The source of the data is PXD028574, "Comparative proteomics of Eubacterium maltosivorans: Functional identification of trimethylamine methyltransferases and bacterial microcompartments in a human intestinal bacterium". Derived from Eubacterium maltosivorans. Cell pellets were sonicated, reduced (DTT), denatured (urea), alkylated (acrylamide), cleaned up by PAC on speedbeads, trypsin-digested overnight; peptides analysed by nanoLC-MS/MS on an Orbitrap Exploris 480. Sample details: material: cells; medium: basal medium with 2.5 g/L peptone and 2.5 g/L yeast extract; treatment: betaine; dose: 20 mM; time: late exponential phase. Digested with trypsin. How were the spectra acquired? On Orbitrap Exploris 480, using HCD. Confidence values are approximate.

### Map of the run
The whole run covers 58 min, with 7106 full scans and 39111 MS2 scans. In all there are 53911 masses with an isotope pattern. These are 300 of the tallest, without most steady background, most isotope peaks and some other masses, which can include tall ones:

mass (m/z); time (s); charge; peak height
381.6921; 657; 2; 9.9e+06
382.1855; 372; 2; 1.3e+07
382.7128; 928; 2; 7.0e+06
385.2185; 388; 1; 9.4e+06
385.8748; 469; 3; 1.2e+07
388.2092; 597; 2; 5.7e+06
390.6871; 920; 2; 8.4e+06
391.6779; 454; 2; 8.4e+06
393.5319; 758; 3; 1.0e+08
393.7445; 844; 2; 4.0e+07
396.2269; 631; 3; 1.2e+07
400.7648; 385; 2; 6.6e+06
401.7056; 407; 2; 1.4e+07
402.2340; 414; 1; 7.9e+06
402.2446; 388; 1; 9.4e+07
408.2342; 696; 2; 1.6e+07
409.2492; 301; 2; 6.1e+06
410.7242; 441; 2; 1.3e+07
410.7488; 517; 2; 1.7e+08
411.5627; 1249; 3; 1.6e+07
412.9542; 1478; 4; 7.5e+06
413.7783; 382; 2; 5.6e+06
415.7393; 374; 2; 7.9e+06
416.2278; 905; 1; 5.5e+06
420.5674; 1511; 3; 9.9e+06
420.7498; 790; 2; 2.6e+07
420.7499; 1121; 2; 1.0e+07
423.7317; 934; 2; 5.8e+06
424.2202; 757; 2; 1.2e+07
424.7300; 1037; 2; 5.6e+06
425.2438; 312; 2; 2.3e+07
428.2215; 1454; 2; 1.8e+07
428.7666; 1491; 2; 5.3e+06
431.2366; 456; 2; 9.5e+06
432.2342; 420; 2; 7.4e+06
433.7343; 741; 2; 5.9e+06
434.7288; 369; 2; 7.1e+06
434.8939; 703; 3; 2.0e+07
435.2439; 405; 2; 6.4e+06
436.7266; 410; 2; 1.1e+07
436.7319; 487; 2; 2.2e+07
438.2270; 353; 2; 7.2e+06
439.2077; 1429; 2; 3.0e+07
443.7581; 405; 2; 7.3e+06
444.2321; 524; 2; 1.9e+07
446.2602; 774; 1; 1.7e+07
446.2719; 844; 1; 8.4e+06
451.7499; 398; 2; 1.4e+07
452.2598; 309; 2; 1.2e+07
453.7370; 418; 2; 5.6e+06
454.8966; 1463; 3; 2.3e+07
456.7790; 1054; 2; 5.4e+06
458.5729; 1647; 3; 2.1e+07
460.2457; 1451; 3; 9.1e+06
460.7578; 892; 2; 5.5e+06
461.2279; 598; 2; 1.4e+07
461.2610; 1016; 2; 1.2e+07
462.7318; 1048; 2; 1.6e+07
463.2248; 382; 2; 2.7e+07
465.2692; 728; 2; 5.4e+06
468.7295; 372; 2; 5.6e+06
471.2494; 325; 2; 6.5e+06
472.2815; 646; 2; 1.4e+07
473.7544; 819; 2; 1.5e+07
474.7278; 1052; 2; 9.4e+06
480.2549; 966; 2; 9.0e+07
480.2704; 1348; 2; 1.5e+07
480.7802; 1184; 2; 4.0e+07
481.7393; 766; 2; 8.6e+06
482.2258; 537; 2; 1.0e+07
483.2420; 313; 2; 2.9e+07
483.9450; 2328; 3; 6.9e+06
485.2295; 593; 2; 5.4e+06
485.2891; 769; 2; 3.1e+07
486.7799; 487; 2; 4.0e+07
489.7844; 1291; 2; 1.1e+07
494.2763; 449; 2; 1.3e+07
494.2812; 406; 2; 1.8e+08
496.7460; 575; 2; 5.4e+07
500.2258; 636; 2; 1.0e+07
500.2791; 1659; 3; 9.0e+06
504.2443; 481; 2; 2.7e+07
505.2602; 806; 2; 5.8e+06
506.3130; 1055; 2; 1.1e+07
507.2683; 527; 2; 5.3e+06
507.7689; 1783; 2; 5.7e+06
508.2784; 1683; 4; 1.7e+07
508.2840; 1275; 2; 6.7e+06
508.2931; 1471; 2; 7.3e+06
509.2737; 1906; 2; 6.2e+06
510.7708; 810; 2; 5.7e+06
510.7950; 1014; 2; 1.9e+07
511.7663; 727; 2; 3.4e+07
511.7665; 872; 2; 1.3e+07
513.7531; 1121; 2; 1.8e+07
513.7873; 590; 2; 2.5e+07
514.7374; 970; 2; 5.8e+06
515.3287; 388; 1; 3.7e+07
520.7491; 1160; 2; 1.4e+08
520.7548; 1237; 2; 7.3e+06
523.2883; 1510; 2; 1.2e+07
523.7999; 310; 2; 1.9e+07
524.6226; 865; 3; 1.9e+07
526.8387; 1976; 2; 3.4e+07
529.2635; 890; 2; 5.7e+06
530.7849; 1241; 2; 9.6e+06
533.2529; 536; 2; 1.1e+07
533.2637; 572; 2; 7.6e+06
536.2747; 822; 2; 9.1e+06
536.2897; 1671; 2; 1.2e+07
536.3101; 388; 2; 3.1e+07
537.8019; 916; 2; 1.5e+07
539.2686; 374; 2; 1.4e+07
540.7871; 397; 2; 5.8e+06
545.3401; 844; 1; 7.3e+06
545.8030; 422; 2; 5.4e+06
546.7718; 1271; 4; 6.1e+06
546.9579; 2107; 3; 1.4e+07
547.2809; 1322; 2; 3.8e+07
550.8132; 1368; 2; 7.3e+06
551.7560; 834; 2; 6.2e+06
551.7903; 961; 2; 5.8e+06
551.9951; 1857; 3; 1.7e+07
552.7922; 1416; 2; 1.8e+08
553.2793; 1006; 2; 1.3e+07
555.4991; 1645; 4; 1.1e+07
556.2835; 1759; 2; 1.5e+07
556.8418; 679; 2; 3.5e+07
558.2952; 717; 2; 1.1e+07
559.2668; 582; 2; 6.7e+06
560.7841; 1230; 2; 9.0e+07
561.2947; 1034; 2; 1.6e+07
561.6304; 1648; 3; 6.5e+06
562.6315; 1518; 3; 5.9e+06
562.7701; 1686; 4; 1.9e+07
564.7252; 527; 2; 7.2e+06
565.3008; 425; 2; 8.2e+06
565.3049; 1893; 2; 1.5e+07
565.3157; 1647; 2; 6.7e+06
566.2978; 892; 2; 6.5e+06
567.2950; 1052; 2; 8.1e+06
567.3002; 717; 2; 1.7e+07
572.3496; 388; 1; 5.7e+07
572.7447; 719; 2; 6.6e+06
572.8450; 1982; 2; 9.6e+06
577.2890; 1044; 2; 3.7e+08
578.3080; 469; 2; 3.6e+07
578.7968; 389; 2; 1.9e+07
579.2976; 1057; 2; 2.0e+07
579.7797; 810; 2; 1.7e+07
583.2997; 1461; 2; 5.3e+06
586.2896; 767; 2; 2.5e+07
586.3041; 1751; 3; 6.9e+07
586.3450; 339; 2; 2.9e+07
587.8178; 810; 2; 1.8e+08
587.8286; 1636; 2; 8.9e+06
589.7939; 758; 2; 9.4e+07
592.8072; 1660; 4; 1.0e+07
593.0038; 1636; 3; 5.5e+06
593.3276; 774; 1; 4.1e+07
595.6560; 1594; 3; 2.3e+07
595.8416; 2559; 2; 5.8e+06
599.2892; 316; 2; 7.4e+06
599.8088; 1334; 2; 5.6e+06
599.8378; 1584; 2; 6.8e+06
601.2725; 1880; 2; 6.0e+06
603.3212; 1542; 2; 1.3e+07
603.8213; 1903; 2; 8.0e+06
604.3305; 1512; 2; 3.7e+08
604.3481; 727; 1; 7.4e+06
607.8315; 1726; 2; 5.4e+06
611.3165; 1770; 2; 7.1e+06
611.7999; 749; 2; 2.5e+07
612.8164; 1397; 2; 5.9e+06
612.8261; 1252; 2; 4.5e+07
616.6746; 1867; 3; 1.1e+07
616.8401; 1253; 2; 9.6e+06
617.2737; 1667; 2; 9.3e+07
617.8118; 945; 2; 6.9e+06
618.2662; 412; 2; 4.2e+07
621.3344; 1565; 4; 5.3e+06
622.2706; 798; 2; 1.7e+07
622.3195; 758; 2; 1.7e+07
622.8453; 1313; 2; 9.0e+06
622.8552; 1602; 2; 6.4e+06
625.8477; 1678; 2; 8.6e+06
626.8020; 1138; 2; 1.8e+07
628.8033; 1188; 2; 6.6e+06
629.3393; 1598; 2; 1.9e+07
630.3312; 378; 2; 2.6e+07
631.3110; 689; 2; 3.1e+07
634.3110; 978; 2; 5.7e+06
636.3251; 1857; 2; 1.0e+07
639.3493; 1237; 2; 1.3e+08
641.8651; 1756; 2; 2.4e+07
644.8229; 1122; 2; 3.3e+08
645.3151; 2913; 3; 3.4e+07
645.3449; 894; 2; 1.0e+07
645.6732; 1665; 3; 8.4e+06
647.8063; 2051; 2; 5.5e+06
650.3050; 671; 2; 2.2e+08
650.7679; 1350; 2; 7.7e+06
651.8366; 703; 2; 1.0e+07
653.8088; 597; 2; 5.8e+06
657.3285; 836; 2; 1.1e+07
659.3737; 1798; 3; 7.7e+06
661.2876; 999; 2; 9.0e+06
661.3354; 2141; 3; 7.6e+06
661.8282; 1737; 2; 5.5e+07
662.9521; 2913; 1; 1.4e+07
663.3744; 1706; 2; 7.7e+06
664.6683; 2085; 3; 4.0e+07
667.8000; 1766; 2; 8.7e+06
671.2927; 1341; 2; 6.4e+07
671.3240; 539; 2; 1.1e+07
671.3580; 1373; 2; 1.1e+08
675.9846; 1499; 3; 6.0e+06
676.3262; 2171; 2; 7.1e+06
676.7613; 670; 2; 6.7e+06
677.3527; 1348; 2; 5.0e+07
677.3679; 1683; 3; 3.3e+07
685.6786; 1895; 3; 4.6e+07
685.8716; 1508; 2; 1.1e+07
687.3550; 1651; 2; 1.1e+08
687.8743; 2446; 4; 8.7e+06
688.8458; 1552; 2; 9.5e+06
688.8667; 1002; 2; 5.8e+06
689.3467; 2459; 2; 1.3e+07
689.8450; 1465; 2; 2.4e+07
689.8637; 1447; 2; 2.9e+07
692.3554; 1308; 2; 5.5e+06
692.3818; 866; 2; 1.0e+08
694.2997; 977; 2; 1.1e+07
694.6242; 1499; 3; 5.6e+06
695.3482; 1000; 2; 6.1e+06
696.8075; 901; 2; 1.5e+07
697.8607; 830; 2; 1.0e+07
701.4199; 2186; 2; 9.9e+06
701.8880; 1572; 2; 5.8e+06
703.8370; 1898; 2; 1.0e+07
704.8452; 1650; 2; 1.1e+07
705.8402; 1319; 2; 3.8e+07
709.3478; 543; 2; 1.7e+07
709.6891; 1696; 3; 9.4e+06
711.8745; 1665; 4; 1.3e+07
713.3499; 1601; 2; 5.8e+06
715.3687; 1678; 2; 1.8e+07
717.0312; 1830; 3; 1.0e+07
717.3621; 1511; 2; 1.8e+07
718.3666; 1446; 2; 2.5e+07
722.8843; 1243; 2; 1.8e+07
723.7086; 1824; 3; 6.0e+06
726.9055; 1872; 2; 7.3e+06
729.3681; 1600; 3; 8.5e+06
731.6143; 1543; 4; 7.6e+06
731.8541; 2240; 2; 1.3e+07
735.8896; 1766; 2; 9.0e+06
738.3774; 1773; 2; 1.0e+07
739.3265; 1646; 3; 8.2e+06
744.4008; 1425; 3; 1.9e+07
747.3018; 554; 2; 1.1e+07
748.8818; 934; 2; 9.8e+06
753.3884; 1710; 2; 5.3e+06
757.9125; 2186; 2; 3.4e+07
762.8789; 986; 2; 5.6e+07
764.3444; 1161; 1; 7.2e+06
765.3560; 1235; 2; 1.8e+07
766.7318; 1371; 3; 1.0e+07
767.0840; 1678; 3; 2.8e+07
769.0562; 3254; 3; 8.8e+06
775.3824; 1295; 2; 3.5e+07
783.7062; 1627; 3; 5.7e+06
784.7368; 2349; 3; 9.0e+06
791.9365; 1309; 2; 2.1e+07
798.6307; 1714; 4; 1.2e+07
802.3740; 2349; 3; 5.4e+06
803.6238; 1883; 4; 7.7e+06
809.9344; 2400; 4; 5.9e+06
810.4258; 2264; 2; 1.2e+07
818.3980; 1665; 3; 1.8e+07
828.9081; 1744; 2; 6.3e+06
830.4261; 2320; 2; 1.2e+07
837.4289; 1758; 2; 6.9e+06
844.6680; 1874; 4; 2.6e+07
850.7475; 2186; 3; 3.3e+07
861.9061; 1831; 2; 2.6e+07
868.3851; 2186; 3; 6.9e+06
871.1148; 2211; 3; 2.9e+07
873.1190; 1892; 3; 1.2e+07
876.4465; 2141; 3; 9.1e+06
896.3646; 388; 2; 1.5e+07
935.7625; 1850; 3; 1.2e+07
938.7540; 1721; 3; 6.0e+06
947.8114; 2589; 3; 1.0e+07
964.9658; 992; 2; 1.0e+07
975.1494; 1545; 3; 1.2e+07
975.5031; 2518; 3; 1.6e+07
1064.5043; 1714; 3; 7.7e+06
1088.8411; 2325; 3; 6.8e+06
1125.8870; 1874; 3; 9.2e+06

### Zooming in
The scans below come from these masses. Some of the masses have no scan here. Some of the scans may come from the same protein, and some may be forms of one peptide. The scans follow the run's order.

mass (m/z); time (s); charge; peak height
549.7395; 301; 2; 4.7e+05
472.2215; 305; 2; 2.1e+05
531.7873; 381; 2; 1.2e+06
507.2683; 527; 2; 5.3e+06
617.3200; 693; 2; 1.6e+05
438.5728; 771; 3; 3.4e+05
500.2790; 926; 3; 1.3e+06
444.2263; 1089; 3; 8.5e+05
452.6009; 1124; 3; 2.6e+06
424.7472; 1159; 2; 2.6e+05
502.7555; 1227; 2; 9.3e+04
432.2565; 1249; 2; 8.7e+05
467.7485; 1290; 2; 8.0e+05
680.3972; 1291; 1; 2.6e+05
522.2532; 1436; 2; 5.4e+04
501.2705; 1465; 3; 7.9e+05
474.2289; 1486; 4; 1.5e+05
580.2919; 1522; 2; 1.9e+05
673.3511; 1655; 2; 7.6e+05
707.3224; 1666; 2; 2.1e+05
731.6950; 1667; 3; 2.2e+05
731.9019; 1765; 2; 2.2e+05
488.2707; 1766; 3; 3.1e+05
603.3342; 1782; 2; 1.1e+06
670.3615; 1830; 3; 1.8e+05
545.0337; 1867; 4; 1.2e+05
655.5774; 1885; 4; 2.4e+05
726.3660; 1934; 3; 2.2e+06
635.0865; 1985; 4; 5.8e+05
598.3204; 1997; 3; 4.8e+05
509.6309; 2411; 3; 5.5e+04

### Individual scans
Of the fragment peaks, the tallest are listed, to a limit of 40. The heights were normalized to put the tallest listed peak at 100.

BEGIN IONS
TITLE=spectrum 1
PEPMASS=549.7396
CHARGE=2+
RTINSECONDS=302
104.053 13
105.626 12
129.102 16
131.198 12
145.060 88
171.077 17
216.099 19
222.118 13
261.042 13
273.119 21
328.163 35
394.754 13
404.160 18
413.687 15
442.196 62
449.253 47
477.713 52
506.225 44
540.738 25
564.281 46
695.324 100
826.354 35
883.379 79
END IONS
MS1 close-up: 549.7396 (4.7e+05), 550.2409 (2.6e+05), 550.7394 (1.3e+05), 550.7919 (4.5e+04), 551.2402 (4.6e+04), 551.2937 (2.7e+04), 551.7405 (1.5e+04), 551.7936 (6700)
Assignments:
449.253 → y3
564.281 → y4
695.324 → y5
826.354 → y6
413.687 → y6++
883.379 → y7
442.196 → y7++
477.713 → y8++
506.225 → y9++
145.060 → b2
216.099 → b3
273.119 → b4
404.160 → b5
129.102 → y1-H2O
540.738 → precursor-H2O++
104.053 → immonium M
Hits:
#1 SGAGMMDC[+71.0371]KK (confidence 75%)
#2 other (confidence 25%)

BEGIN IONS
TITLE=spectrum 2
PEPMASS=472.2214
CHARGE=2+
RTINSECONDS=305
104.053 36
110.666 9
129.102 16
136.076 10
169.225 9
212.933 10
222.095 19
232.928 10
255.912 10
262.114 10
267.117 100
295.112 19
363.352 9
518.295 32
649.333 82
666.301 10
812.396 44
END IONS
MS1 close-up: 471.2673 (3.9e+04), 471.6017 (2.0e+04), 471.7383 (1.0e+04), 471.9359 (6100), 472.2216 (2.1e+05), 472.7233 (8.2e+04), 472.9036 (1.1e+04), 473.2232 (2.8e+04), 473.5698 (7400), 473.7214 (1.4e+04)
Assignments:
518.295 → y5
649.333 → y6
812.396 → y7
295.112 → b2
129.102 → y1-H2O
267.117 → a2
104.053 → immonium M
136.076 → immonium Y
Hits:
#1 MYMGGKEK (confidence 90%)

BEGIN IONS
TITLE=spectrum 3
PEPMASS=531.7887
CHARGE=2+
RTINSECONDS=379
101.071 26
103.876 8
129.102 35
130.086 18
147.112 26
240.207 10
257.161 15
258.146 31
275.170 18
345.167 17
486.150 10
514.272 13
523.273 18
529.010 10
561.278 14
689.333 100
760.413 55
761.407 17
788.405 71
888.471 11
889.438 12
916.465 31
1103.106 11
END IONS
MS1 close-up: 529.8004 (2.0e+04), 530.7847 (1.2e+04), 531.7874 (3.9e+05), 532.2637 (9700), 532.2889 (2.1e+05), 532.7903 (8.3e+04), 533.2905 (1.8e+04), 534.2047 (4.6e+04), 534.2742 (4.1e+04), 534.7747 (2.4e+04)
Assignments:
147.112 → y1
275.170 → y2
561.278 → b5
689.333 → b6
345.167 → b6++
788.405 → b7
916.465 → b8
129.102 → y1-H2O
130.086 → y1-NH3
257.161 → y2-H2O
258.146 → y2-NH3
760.413 → a7
888.471 → a8
523.273 → precursor-NH3++
101.071 → immonium Q
Hits:
#1 GRFEAQVQK (confidence 98%)

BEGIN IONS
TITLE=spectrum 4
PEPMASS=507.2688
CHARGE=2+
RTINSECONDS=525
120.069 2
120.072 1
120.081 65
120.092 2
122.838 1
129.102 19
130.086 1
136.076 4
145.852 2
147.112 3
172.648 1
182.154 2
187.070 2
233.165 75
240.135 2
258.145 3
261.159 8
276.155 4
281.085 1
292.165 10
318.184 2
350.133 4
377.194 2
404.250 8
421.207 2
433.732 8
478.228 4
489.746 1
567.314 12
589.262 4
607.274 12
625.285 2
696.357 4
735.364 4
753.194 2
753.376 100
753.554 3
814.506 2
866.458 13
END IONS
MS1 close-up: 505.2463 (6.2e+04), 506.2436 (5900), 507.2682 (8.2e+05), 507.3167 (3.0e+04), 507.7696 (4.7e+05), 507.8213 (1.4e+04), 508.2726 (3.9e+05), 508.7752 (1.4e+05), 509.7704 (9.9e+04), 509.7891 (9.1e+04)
Assignments:
147.112 → y1
276.155 → y2
404.250 → y3
567.314 → y4
696.357 → y5
753.376 → y6
377.194 → y6++
866.458 → y7
433.732 → y7++
261.159 → b2
318.184 → b3
129.102 → y1-H2O
130.086 → y1-NH3
258.145 → y2-H2O
735.364 → y6-H2O
233.165 → a2
187.070 → int. GE
292.165 → int. YK
350.133 → int. GEY
421.207 → int. EYK
478.228 → int. GEYK
120.081 → immonium F
136.076 → immonium Y
Hits:
#1 FIGEYKEK (confidence 99%)

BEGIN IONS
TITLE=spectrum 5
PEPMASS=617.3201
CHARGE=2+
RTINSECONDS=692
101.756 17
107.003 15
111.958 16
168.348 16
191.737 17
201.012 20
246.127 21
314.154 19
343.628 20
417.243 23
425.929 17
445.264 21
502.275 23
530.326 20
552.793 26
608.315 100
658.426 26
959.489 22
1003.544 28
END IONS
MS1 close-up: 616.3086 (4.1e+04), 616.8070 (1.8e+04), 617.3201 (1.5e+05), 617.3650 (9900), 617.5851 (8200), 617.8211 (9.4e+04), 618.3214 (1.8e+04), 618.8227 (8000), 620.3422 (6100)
Assignments:
417.243 → y3
530.326 → y4
658.426 → y5
1003.544 → y8
502.275 → y8++
552.793 → y9++
608.315 → precursor-H2O++
Hits:
#1 ETDTEKLIER (confidence 99%)

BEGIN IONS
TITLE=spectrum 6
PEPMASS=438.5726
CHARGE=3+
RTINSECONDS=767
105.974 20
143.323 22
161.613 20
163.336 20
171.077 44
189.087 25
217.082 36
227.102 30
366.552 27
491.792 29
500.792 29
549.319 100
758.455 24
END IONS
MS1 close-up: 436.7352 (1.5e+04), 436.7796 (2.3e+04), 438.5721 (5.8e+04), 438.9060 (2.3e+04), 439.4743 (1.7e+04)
Assignments:
758.455 → y6
500.792 → y8++
549.319 → y9++
217.082 → b2
491.792 → y8-H2O++
189.087 → a2
227.102 → int. PE
Hits:
#1 TDPELVKENIR (confidence 90%)

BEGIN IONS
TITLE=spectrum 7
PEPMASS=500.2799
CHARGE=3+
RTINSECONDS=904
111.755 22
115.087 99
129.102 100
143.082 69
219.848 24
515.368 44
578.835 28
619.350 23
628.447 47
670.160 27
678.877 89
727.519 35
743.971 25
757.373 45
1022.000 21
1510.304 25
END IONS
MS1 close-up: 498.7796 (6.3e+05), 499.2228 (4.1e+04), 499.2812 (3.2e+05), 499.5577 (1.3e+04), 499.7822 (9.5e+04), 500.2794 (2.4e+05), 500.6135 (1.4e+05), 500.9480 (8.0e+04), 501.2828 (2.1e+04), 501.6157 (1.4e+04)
Assignments:
515.368 → y4
628.447 → y5
727.519 → y6
578.835 → y10++
678.877 → y12++
143.082 → b2
129.102 → y1-H2O
115.087 → a2
Hits:
#1 AAAENGEEVILVRK (confidence 90%)

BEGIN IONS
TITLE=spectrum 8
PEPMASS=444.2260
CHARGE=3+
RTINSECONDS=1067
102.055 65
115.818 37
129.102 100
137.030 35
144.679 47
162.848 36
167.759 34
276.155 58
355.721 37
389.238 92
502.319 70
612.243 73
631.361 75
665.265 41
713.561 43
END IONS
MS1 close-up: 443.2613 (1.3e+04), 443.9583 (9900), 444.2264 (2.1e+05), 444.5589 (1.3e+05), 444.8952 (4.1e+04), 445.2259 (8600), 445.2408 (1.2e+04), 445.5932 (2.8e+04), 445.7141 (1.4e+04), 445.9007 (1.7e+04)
Assignments:
276.155 → y2
389.238 → y3
502.319 → y4
631.361 → y5
129.102 → y1-H2O
612.243 → b5-NH3
102.055 → immonium E
Hits:
#1 QFHDTAELLEK (confidence 90%)

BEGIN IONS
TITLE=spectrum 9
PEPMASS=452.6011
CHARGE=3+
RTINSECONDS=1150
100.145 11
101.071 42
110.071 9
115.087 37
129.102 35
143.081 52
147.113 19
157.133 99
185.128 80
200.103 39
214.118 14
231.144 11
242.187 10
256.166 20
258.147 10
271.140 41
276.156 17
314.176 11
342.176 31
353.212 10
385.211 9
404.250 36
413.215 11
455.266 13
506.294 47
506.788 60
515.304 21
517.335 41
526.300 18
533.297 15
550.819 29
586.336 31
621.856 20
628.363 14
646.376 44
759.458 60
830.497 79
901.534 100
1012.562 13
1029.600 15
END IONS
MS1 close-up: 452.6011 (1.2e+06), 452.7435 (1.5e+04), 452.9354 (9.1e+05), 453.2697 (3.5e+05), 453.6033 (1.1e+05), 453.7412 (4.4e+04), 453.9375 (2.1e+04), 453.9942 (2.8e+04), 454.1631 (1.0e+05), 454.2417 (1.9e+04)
Assignments:
147.113 → y1
276.156 → y2
404.250 → y3
517.335 → y4
646.376 → y5
759.458 → y6
830.497 → y7
901.534 → y8
1029.600 → y9
515.304 → y9++
550.819 → y10++
586.336 → y11++
621.856 → y12++
185.128 → b2
256.166 → b3
455.266 → b5
526.300 → b6
129.102 → y1-H2O
258.147 → y2-H2O
628.363 → y5-H2O
1012.562 → y9-NH3
506.294 → y9-H2O++
506.788 → y9-NH3++
157.133 → a2
115.087 → int. AA-CO
143.081 → int. AA
200.103 → int. AQ
214.118 → int. AAA
242.187 → int. IK
271.140 → int. AAQ
342.176 → int. AAAQ
385.211 → int. AALE
101.071 → immonium Q
Hits:
#1 LAAAQAALEIKEK (confidence 99%)

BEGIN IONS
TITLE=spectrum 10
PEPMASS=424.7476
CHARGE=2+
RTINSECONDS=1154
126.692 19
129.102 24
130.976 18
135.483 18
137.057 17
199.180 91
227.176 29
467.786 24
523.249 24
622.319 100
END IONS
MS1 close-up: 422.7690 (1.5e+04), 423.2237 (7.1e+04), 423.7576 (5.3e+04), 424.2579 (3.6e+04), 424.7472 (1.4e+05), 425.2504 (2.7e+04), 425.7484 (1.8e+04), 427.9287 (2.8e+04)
Assignments:
523.249 → y5
622.319 → y6
227.176 → b2
129.102 → y1-H2O
199.180 → a2
Hits:
#1 LIVGGFDK (confidence 70%)
#2 other (confidence 30%)

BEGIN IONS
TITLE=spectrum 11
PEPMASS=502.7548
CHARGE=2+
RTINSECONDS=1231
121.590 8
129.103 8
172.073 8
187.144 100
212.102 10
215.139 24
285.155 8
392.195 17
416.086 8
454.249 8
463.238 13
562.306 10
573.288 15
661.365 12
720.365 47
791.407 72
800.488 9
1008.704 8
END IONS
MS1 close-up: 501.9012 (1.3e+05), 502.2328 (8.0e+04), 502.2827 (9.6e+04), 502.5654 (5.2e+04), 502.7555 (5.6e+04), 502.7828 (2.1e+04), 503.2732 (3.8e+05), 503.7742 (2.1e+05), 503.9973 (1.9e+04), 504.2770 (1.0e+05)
Assignments:
573.288 → y5
720.365 → y6
172.073 → b2
285.155 → b3
129.103 → y1-H2O
Hits:
#1 NGIFPVDDK (confidence 90%)

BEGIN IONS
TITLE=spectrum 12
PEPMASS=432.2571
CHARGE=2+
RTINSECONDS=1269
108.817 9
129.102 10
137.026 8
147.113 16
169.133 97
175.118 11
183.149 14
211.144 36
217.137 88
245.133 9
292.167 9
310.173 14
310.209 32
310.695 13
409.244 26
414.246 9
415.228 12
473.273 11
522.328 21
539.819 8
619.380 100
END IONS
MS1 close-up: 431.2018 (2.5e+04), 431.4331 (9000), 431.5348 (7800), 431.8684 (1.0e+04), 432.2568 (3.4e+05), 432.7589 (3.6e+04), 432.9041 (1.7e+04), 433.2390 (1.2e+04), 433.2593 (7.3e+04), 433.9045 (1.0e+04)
Assignments:
147.113 → y1
310.173 → y2
409.244 → y3
522.328 → y4
619.380 → y5
245.133 → b2
129.102 → y1-H2O
292.167 → y2-H2O
217.137 → a2
183.149 → int. PL-CO
211.144 → int. PL
473.273 → int. PLVY
Hits:
#1 IMPLVYK (confidence 95%)

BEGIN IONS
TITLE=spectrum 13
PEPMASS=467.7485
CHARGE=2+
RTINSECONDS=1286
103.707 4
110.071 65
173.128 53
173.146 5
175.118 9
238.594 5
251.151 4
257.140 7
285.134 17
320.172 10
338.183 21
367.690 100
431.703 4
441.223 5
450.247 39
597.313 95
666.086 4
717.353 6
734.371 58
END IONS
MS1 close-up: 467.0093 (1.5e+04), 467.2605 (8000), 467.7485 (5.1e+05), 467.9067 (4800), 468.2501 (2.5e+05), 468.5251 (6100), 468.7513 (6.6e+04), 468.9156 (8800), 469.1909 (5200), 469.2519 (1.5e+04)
Assignments:
175.118 → y1
450.247 → y3
597.313 → y4
734.371 → y5
367.690 → y5++
338.183 → b3
717.353 → y5-NH3
320.172 → b3-H2O
173.128 → a2
251.151 → int. IH
257.140 → int. HF-CO
285.134 → int. HF
110.071 → immonium H
Hits:
#1 SIHFFQR (confidence 98%)

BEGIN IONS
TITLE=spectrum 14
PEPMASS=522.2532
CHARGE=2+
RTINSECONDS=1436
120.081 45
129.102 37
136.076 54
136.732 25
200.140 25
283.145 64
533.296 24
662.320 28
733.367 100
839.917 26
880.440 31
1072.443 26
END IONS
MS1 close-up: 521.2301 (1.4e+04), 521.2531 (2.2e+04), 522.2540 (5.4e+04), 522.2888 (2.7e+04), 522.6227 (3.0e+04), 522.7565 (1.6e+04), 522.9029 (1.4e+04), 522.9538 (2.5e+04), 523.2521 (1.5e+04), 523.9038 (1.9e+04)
Assignments:
533.296 → y4
662.320 → y5
733.367 → y6
880.440 → y7
283.145 → a2
120.081 → immonium F
136.076 → immonium Y
Hits:
#1 YFAEMLNR (confidence 99%)

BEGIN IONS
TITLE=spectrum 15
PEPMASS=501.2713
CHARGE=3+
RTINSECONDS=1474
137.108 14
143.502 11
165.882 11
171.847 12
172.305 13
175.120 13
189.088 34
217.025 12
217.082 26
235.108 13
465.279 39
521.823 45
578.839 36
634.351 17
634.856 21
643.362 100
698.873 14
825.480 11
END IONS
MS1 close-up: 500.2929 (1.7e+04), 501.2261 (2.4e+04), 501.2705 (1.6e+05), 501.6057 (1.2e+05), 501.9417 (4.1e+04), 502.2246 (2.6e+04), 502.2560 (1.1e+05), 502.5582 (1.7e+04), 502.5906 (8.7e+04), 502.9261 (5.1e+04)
Assignments:
175.120 → y1
465.279 → y8++
521.823 → y9++
578.839 → y10++
643.362 → y11++
217.082 → b2
825.480 → y7-NH3
634.351 → y11-H2O++
634.856 → y11-NH3++
698.873 → y12-H2O++
189.088 → a2
Hits:
#1 SEENLSEVLAVRR (confidence 90%)

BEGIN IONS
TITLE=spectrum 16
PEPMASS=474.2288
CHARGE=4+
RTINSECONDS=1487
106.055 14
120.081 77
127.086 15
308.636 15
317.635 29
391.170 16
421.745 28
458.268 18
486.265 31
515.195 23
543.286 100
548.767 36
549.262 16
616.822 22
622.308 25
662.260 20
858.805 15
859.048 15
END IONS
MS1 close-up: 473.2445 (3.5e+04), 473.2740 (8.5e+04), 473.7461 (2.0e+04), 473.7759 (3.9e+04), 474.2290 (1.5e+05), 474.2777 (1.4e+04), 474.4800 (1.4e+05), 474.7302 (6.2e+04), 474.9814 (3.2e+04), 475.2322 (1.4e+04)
Assignments:
458.268 → y4
421.745 → y7++
486.265 → y8++
543.286 → y9++
616.822 → y10++
515.195 → b4
662.260 → b5
120.081 → immonium F
Hits:
#1 TEHM[+15.9949]FFNEDRIPSVR (confidence 90%)

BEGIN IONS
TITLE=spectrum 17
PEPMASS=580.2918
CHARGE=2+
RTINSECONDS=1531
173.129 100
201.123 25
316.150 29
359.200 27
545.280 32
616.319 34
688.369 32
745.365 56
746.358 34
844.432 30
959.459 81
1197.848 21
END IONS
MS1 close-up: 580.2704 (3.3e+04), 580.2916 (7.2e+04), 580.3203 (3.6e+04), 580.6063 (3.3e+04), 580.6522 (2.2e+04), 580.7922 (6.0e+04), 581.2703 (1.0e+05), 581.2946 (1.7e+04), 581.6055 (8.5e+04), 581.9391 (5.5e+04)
Assignments:
359.200 → y3
545.280 → y4
616.319 → y5
745.365 → y6
844.432 → y7
959.459 → y8
201.123 → b2
316.150 → b3
173.129 → a2
Hits:
#1 SIDVEAWSPR (confidence 99%)

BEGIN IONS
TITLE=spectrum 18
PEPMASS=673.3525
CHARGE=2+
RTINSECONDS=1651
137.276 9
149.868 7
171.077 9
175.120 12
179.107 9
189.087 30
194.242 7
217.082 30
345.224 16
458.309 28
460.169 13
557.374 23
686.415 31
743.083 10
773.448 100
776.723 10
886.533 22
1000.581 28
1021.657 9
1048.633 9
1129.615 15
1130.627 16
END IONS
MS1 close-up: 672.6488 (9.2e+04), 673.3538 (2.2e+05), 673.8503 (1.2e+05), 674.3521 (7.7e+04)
Assignments:
175.120 → y1
345.224 → y3
458.309 → y4
557.374 → y5
686.415 → y6
773.448 → y7
886.533 → y8
1000.581 → y9
1129.615 → y10
217.082 → b2
460.169 → b4
189.087 → a2
1130.627 → y10 isotope
Hits:
#1 SEENLSEVLAVR (confidence 99%)

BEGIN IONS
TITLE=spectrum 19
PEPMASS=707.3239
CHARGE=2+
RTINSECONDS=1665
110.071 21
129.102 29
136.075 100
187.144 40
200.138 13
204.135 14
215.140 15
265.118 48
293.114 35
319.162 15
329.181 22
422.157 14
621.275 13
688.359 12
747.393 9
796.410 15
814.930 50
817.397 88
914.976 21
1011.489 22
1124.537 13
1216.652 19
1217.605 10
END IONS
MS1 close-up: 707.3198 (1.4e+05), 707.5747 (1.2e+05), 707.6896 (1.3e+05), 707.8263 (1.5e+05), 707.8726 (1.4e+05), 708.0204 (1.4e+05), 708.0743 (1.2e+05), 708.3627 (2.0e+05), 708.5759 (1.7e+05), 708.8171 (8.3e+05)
Assignments: no assignments
Hits: unidentified

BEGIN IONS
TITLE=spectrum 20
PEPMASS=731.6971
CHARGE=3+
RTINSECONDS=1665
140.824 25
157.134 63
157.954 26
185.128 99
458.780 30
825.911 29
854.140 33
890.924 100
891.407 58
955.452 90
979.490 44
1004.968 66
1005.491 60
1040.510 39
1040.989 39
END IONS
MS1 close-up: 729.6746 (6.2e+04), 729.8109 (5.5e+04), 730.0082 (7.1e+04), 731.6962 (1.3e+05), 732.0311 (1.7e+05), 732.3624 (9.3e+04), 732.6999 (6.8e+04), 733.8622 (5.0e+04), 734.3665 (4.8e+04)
Assignments:
979.490 → y8
890.924 → y15++
955.452 → y16++
1004.968 → y17++
1040.510 → y18++
185.128 → b2
157.134 → a2
Hits:
#1 IAVEMEEEGLITKEEAVM[+15.9949]R (confidence 90%)

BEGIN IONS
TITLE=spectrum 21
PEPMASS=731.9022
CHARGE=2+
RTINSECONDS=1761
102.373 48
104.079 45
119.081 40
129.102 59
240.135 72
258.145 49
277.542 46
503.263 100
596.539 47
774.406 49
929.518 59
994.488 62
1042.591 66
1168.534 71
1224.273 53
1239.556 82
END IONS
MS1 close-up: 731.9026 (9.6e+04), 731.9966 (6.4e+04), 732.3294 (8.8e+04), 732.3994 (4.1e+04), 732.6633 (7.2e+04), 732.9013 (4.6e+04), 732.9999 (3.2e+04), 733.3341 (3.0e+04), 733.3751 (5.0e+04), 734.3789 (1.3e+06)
Assignments:
503.263 → y4
929.518 → y8
1042.591 → y9
258.145 → b2
129.102 → y1-H2O
240.135 → b2-H2O
Hits:
#1 EKYLAELLPMQK (confidence 90%)

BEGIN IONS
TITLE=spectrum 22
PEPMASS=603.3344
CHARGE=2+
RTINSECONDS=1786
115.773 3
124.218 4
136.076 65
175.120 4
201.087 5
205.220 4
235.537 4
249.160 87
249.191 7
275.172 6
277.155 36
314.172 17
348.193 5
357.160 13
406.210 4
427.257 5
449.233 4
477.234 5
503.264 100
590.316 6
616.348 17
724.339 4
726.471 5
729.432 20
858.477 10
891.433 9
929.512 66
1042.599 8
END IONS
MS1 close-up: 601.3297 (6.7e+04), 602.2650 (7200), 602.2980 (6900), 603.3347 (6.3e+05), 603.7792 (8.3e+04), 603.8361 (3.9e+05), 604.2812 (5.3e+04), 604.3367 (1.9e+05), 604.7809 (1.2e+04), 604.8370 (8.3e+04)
Compared with scan 21, this peptide measures about 257.14 Da lighter. Shared peaks include scan 21's y4, y8 and y9.
Assignments:
275.172 → y2
406.210 → y3
503.264 → y4
616.348 → y5
729.432 → y6
858.477 → y7
929.512 → y8
1042.599 → y9
277.155 → b2
348.193 → b3
477.234 → b4
590.316 → b5
249.160 → a2
201.087 → int. AE
314.172 → int. LAE
357.160 → int. PMQ
427.257 → int. LAEL
136.076 → immonium Y
Hits:
#1 YLAELLPMQK (confidence 99%)

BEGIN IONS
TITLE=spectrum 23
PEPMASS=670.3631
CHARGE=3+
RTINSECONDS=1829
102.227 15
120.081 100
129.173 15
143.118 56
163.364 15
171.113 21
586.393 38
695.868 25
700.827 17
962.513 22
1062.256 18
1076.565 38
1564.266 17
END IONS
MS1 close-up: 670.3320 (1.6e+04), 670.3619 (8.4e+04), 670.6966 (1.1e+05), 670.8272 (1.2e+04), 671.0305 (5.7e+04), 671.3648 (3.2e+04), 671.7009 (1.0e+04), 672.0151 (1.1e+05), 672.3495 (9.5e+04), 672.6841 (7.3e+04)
Assignments:
586.393 → y5
962.513 → y8
1076.565 → y9
695.868 → y12++
171.113 → b2
143.118 → a2
120.081 → immonium F
Hits:
#1 GLFTTVTNVNFNDPTIKK (confidence 90%)

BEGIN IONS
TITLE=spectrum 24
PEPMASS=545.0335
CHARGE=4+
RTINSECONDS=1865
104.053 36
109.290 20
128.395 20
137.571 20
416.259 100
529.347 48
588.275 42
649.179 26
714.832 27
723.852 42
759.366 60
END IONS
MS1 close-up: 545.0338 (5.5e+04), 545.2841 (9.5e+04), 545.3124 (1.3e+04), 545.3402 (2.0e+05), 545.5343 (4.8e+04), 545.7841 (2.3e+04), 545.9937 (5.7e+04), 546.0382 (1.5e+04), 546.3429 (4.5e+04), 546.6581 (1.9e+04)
Assignments:
416.259 → y4
529.347 → y5
588.275 → b10++
723.852 → b13++
759.366 → b14++
104.053 → immonium M
Hits:
#1 KDHTAHLQDELTGAMIGLAR (confidence 90%)

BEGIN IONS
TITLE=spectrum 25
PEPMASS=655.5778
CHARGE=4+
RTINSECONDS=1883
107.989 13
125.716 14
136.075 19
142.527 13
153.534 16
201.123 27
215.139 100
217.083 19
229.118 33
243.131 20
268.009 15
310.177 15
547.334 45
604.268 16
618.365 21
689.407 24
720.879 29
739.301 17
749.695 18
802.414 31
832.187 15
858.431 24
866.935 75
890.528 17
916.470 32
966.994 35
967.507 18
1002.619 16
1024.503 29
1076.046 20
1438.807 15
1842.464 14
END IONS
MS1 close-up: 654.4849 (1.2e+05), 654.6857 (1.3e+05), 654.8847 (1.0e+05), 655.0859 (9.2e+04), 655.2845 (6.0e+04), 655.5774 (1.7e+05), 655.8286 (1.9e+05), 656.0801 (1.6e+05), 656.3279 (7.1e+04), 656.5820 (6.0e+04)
Assignments:
547.334 → y4
618.365 → y5
689.407 → y6
1002.619 → y9
720.879 → y13++
802.414 → y14++
866.935 → y15++
916.470 → y16++
966.994 → y17++
1024.503 → y18++
243.131 → b2
858.431 → y15-NH3++
215.139 → a2
201.123 → int. TV
217.083 → int. DT
229.118 → int. LD
136.075 → immonium Y
Hits:
#1 EILDTDTVEYEGHDISLAAPFKR (confidence 99%)

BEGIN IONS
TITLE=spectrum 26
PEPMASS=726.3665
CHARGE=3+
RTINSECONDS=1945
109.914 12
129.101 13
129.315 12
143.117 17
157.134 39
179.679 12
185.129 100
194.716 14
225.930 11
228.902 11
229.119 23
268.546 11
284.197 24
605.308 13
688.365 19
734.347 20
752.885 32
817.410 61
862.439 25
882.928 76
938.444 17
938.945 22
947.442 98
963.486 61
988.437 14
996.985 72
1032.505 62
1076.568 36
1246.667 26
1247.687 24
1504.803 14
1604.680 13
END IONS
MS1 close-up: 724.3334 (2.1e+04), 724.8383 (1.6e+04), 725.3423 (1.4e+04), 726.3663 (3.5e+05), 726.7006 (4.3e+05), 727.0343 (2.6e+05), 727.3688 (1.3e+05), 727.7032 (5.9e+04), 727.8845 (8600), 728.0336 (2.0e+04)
Compared with scan 20, the neutral mass is about 15.99 Da lighter. The peaks in common include scan 20's b2. Moved by the same mass, divided by the ion's charge: that scan's y8 to 963.486, y15++ to 882.928, y16++ to 947.442, y17++ to 996.985, y18++ to 1032.505.
Assignments:
605.308 → y5
734.347 → y6
862.439 → y7
963.486 → y8
1076.568 → y9
1246.667 → y11
688.365 → y12++
752.885 → y13++
817.410 → y14++
882.928 → y15++
947.442 → y16++
996.985 → y17++
1032.505 → y18++
185.129 → b2
284.197 → b3
988.437 → b9
938.444 → y16-H2O++
938.945 → y16-NH3++
157.134 → a2
229.119 → int. VE
Hits:
#1 IAVEMEEEGLITKEEAVMR (confidence 99%)

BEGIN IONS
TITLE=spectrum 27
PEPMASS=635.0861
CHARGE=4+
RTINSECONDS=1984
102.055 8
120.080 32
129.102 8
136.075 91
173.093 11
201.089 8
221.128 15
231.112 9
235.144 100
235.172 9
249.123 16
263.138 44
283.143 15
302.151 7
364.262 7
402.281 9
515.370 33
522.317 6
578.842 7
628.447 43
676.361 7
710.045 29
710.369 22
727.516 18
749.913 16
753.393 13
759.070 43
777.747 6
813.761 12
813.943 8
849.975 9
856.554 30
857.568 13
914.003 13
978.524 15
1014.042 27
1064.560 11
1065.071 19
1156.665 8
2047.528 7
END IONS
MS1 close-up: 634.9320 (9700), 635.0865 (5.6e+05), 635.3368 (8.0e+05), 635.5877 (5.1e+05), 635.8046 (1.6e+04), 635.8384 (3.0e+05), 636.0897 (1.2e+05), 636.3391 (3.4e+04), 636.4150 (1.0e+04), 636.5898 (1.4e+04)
Relative to scan 7, the neutral mass is about 1038.50 Da heavier. The peaks in common include scan 7's y4, y5, y6 and y10++.
Assignments:
402.281 → y3
515.370 → y4
628.447 → y5
727.516 → y6
364.262 → y6++
856.554 → y7
1156.665 → y10
578.842 → y10++
749.913 → y14++
914.003 → y17++
978.524 → y18++
1014.042 → y19++
676.361 → y19+++
1064.560 → y20++
710.045 → y20+++
759.070 → y21+++
263.138 → b2
129.102 → y1-H2O
235.144 → a2
173.093 → int. TA
221.128 → int. FT-CO
231.112 → int. FT-H2O
249.123 → int. FT
102.055 → immonium E
120.080 → immonium F
136.075 → immonium Y
Hits:
#1 VYFTAEEAKAAAENGEEVILVRK (confidence 99%)

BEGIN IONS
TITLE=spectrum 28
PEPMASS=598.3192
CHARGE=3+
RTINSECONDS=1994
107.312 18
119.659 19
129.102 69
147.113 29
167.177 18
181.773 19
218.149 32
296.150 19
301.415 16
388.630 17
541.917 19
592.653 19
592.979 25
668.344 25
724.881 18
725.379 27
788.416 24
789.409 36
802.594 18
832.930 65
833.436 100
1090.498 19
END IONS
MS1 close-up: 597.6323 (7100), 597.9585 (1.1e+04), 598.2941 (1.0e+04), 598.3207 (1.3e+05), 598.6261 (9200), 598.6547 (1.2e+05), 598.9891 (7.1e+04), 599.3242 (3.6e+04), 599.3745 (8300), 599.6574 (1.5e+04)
Assignments:
147.113 → y1
218.149 → y2
668.344 → y11++
724.881 → y12++
789.409 → y13++
832.930 → y14++
788.416 → b13++
129.102 → y1-H2O
592.653 → precursor-NH3+++
725.379 → y12++ isotope
833.436 → y14++ isotope
Hits:
#1 KSELDAYLQRLEEAK (confidence 90%)

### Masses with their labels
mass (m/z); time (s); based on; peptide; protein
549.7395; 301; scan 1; SGAGMMDC[+71.0371]KK (uncertain); tsf, if the peptide is right
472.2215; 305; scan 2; MYMGGKEK; Serine--tRNA ligase (A0A4P9C692)
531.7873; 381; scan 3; GRFEAQVQK; lysS
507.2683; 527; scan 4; FIGEYKEK; Pyruvate, phosphate dikinase (A0A4V1GLK3)
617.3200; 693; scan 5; ETDTEKLIER; Hydroxyacid dehydrogenase (A0A4P9C3H0)
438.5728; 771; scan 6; TDPELVKENIR; Serine--tRNA ligase (A0A4P9C692)
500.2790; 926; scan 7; AAAENGEEVILVRK; Pyruvate, phosphate dikinase (A0A4V1GLK3)
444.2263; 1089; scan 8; QFHDTAELLEK; Pyruvate, phosphate dikinase (A0A4V1GLK3)
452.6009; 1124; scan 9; LAAAQAALEIKEK; Pyruvate, phosphate dikinase (A0A4V1GLK3)
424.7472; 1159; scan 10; LIVGGFDK (uncertain); lysS, if the peptide is right
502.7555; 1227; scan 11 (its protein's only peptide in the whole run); NGIFPVDDK; leuC (rests on one peptide)
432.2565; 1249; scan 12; IMPLVYK; Pyruvate, phosphate dikinase (A0A4V1GLK3)
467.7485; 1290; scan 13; SIHFFQR; Pyruvate, phosphate dikinase (A0A4V1GLK3)
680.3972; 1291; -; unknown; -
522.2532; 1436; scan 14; YFAEMLNR; hemL
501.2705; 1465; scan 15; SEENLSEVLAVRR; lysS
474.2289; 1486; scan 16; TEHM[+15.9949]FFNEDRIPSVR; Pyruvate, phosphate dikinase (A0A4V1GLK3)
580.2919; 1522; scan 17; SIDVEAWSPR; Serine--tRNA ligase (A0A4P9C692)
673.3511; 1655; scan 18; SEENLSEVLAVR; lysS
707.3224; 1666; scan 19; unknown; -
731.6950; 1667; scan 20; IAVEMEEEGLITKEEAVM[+15.9949]R; Pyruvate, phosphate dikinase (A0A4V1GLK3)
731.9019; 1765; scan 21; EKYLAELLPMQK; Pyruvate, phosphate dikinase (A0A4V1GLK3)
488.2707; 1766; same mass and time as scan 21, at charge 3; EKYLAELLPMQK; Pyruvate, phosphate dikinase (A0A4V1GLK3)
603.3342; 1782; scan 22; YLAELLPMQK; Pyruvate, phosphate dikinase (A0A4V1GLK3)
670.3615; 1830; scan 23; GLFTTVTNVNFNDPTIKK; hcp
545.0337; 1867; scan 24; KDHTAHLQDELTGAMIGLAR; hcp
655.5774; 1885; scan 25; EILDTDTVEYEGHDISLAAPFKR; lysS
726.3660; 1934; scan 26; IAVEMEEEGLITKEEAVMR; Pyruvate, phosphate dikinase (A0A4V1GLK3)
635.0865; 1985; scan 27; VYFTAEEAKAAAENGEEVILVRK; Pyruvate, phosphate dikinase (A0A4V1GLK3)
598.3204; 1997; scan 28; KSELDAYLQRLEEAK; thrS
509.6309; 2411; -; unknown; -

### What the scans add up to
- Scans 2, 6 and 17: 3 peptides of Serine--tRNA ligase (CPZ25_006540, A0A4P9C692). These scans cover residues 9-19, 337-346 and 417-424 of its 426 residues.
- Scans 3, 15, 18 and 25: 4 peptides of Lysine--tRNA ligase (lysS, A0A4P9C887). These scans cover residues 2-14, 287-309 and 420-428 of its 488 residues. Scan 10 may belong here too.
- Scans 4, 7, 8, 9, 12, 13, 16, 20, 21, 22, 26 and 27: 11 peptides of Pyruvate, phosphate dikinase (CPZ25_001755, A0A4V1GLK3). These scans cover residues 296-313, 348-366, 406-428, 561-575, 587-598, 784-791, 839-845 and 863-875 of its 875 residues.
- Scans 23 and 24: 2 peptides of Hydroxylamine reductase (hcp, A0A4V1GLL1). These scans cover residues 27-46 and 65-82 of its 520 residues.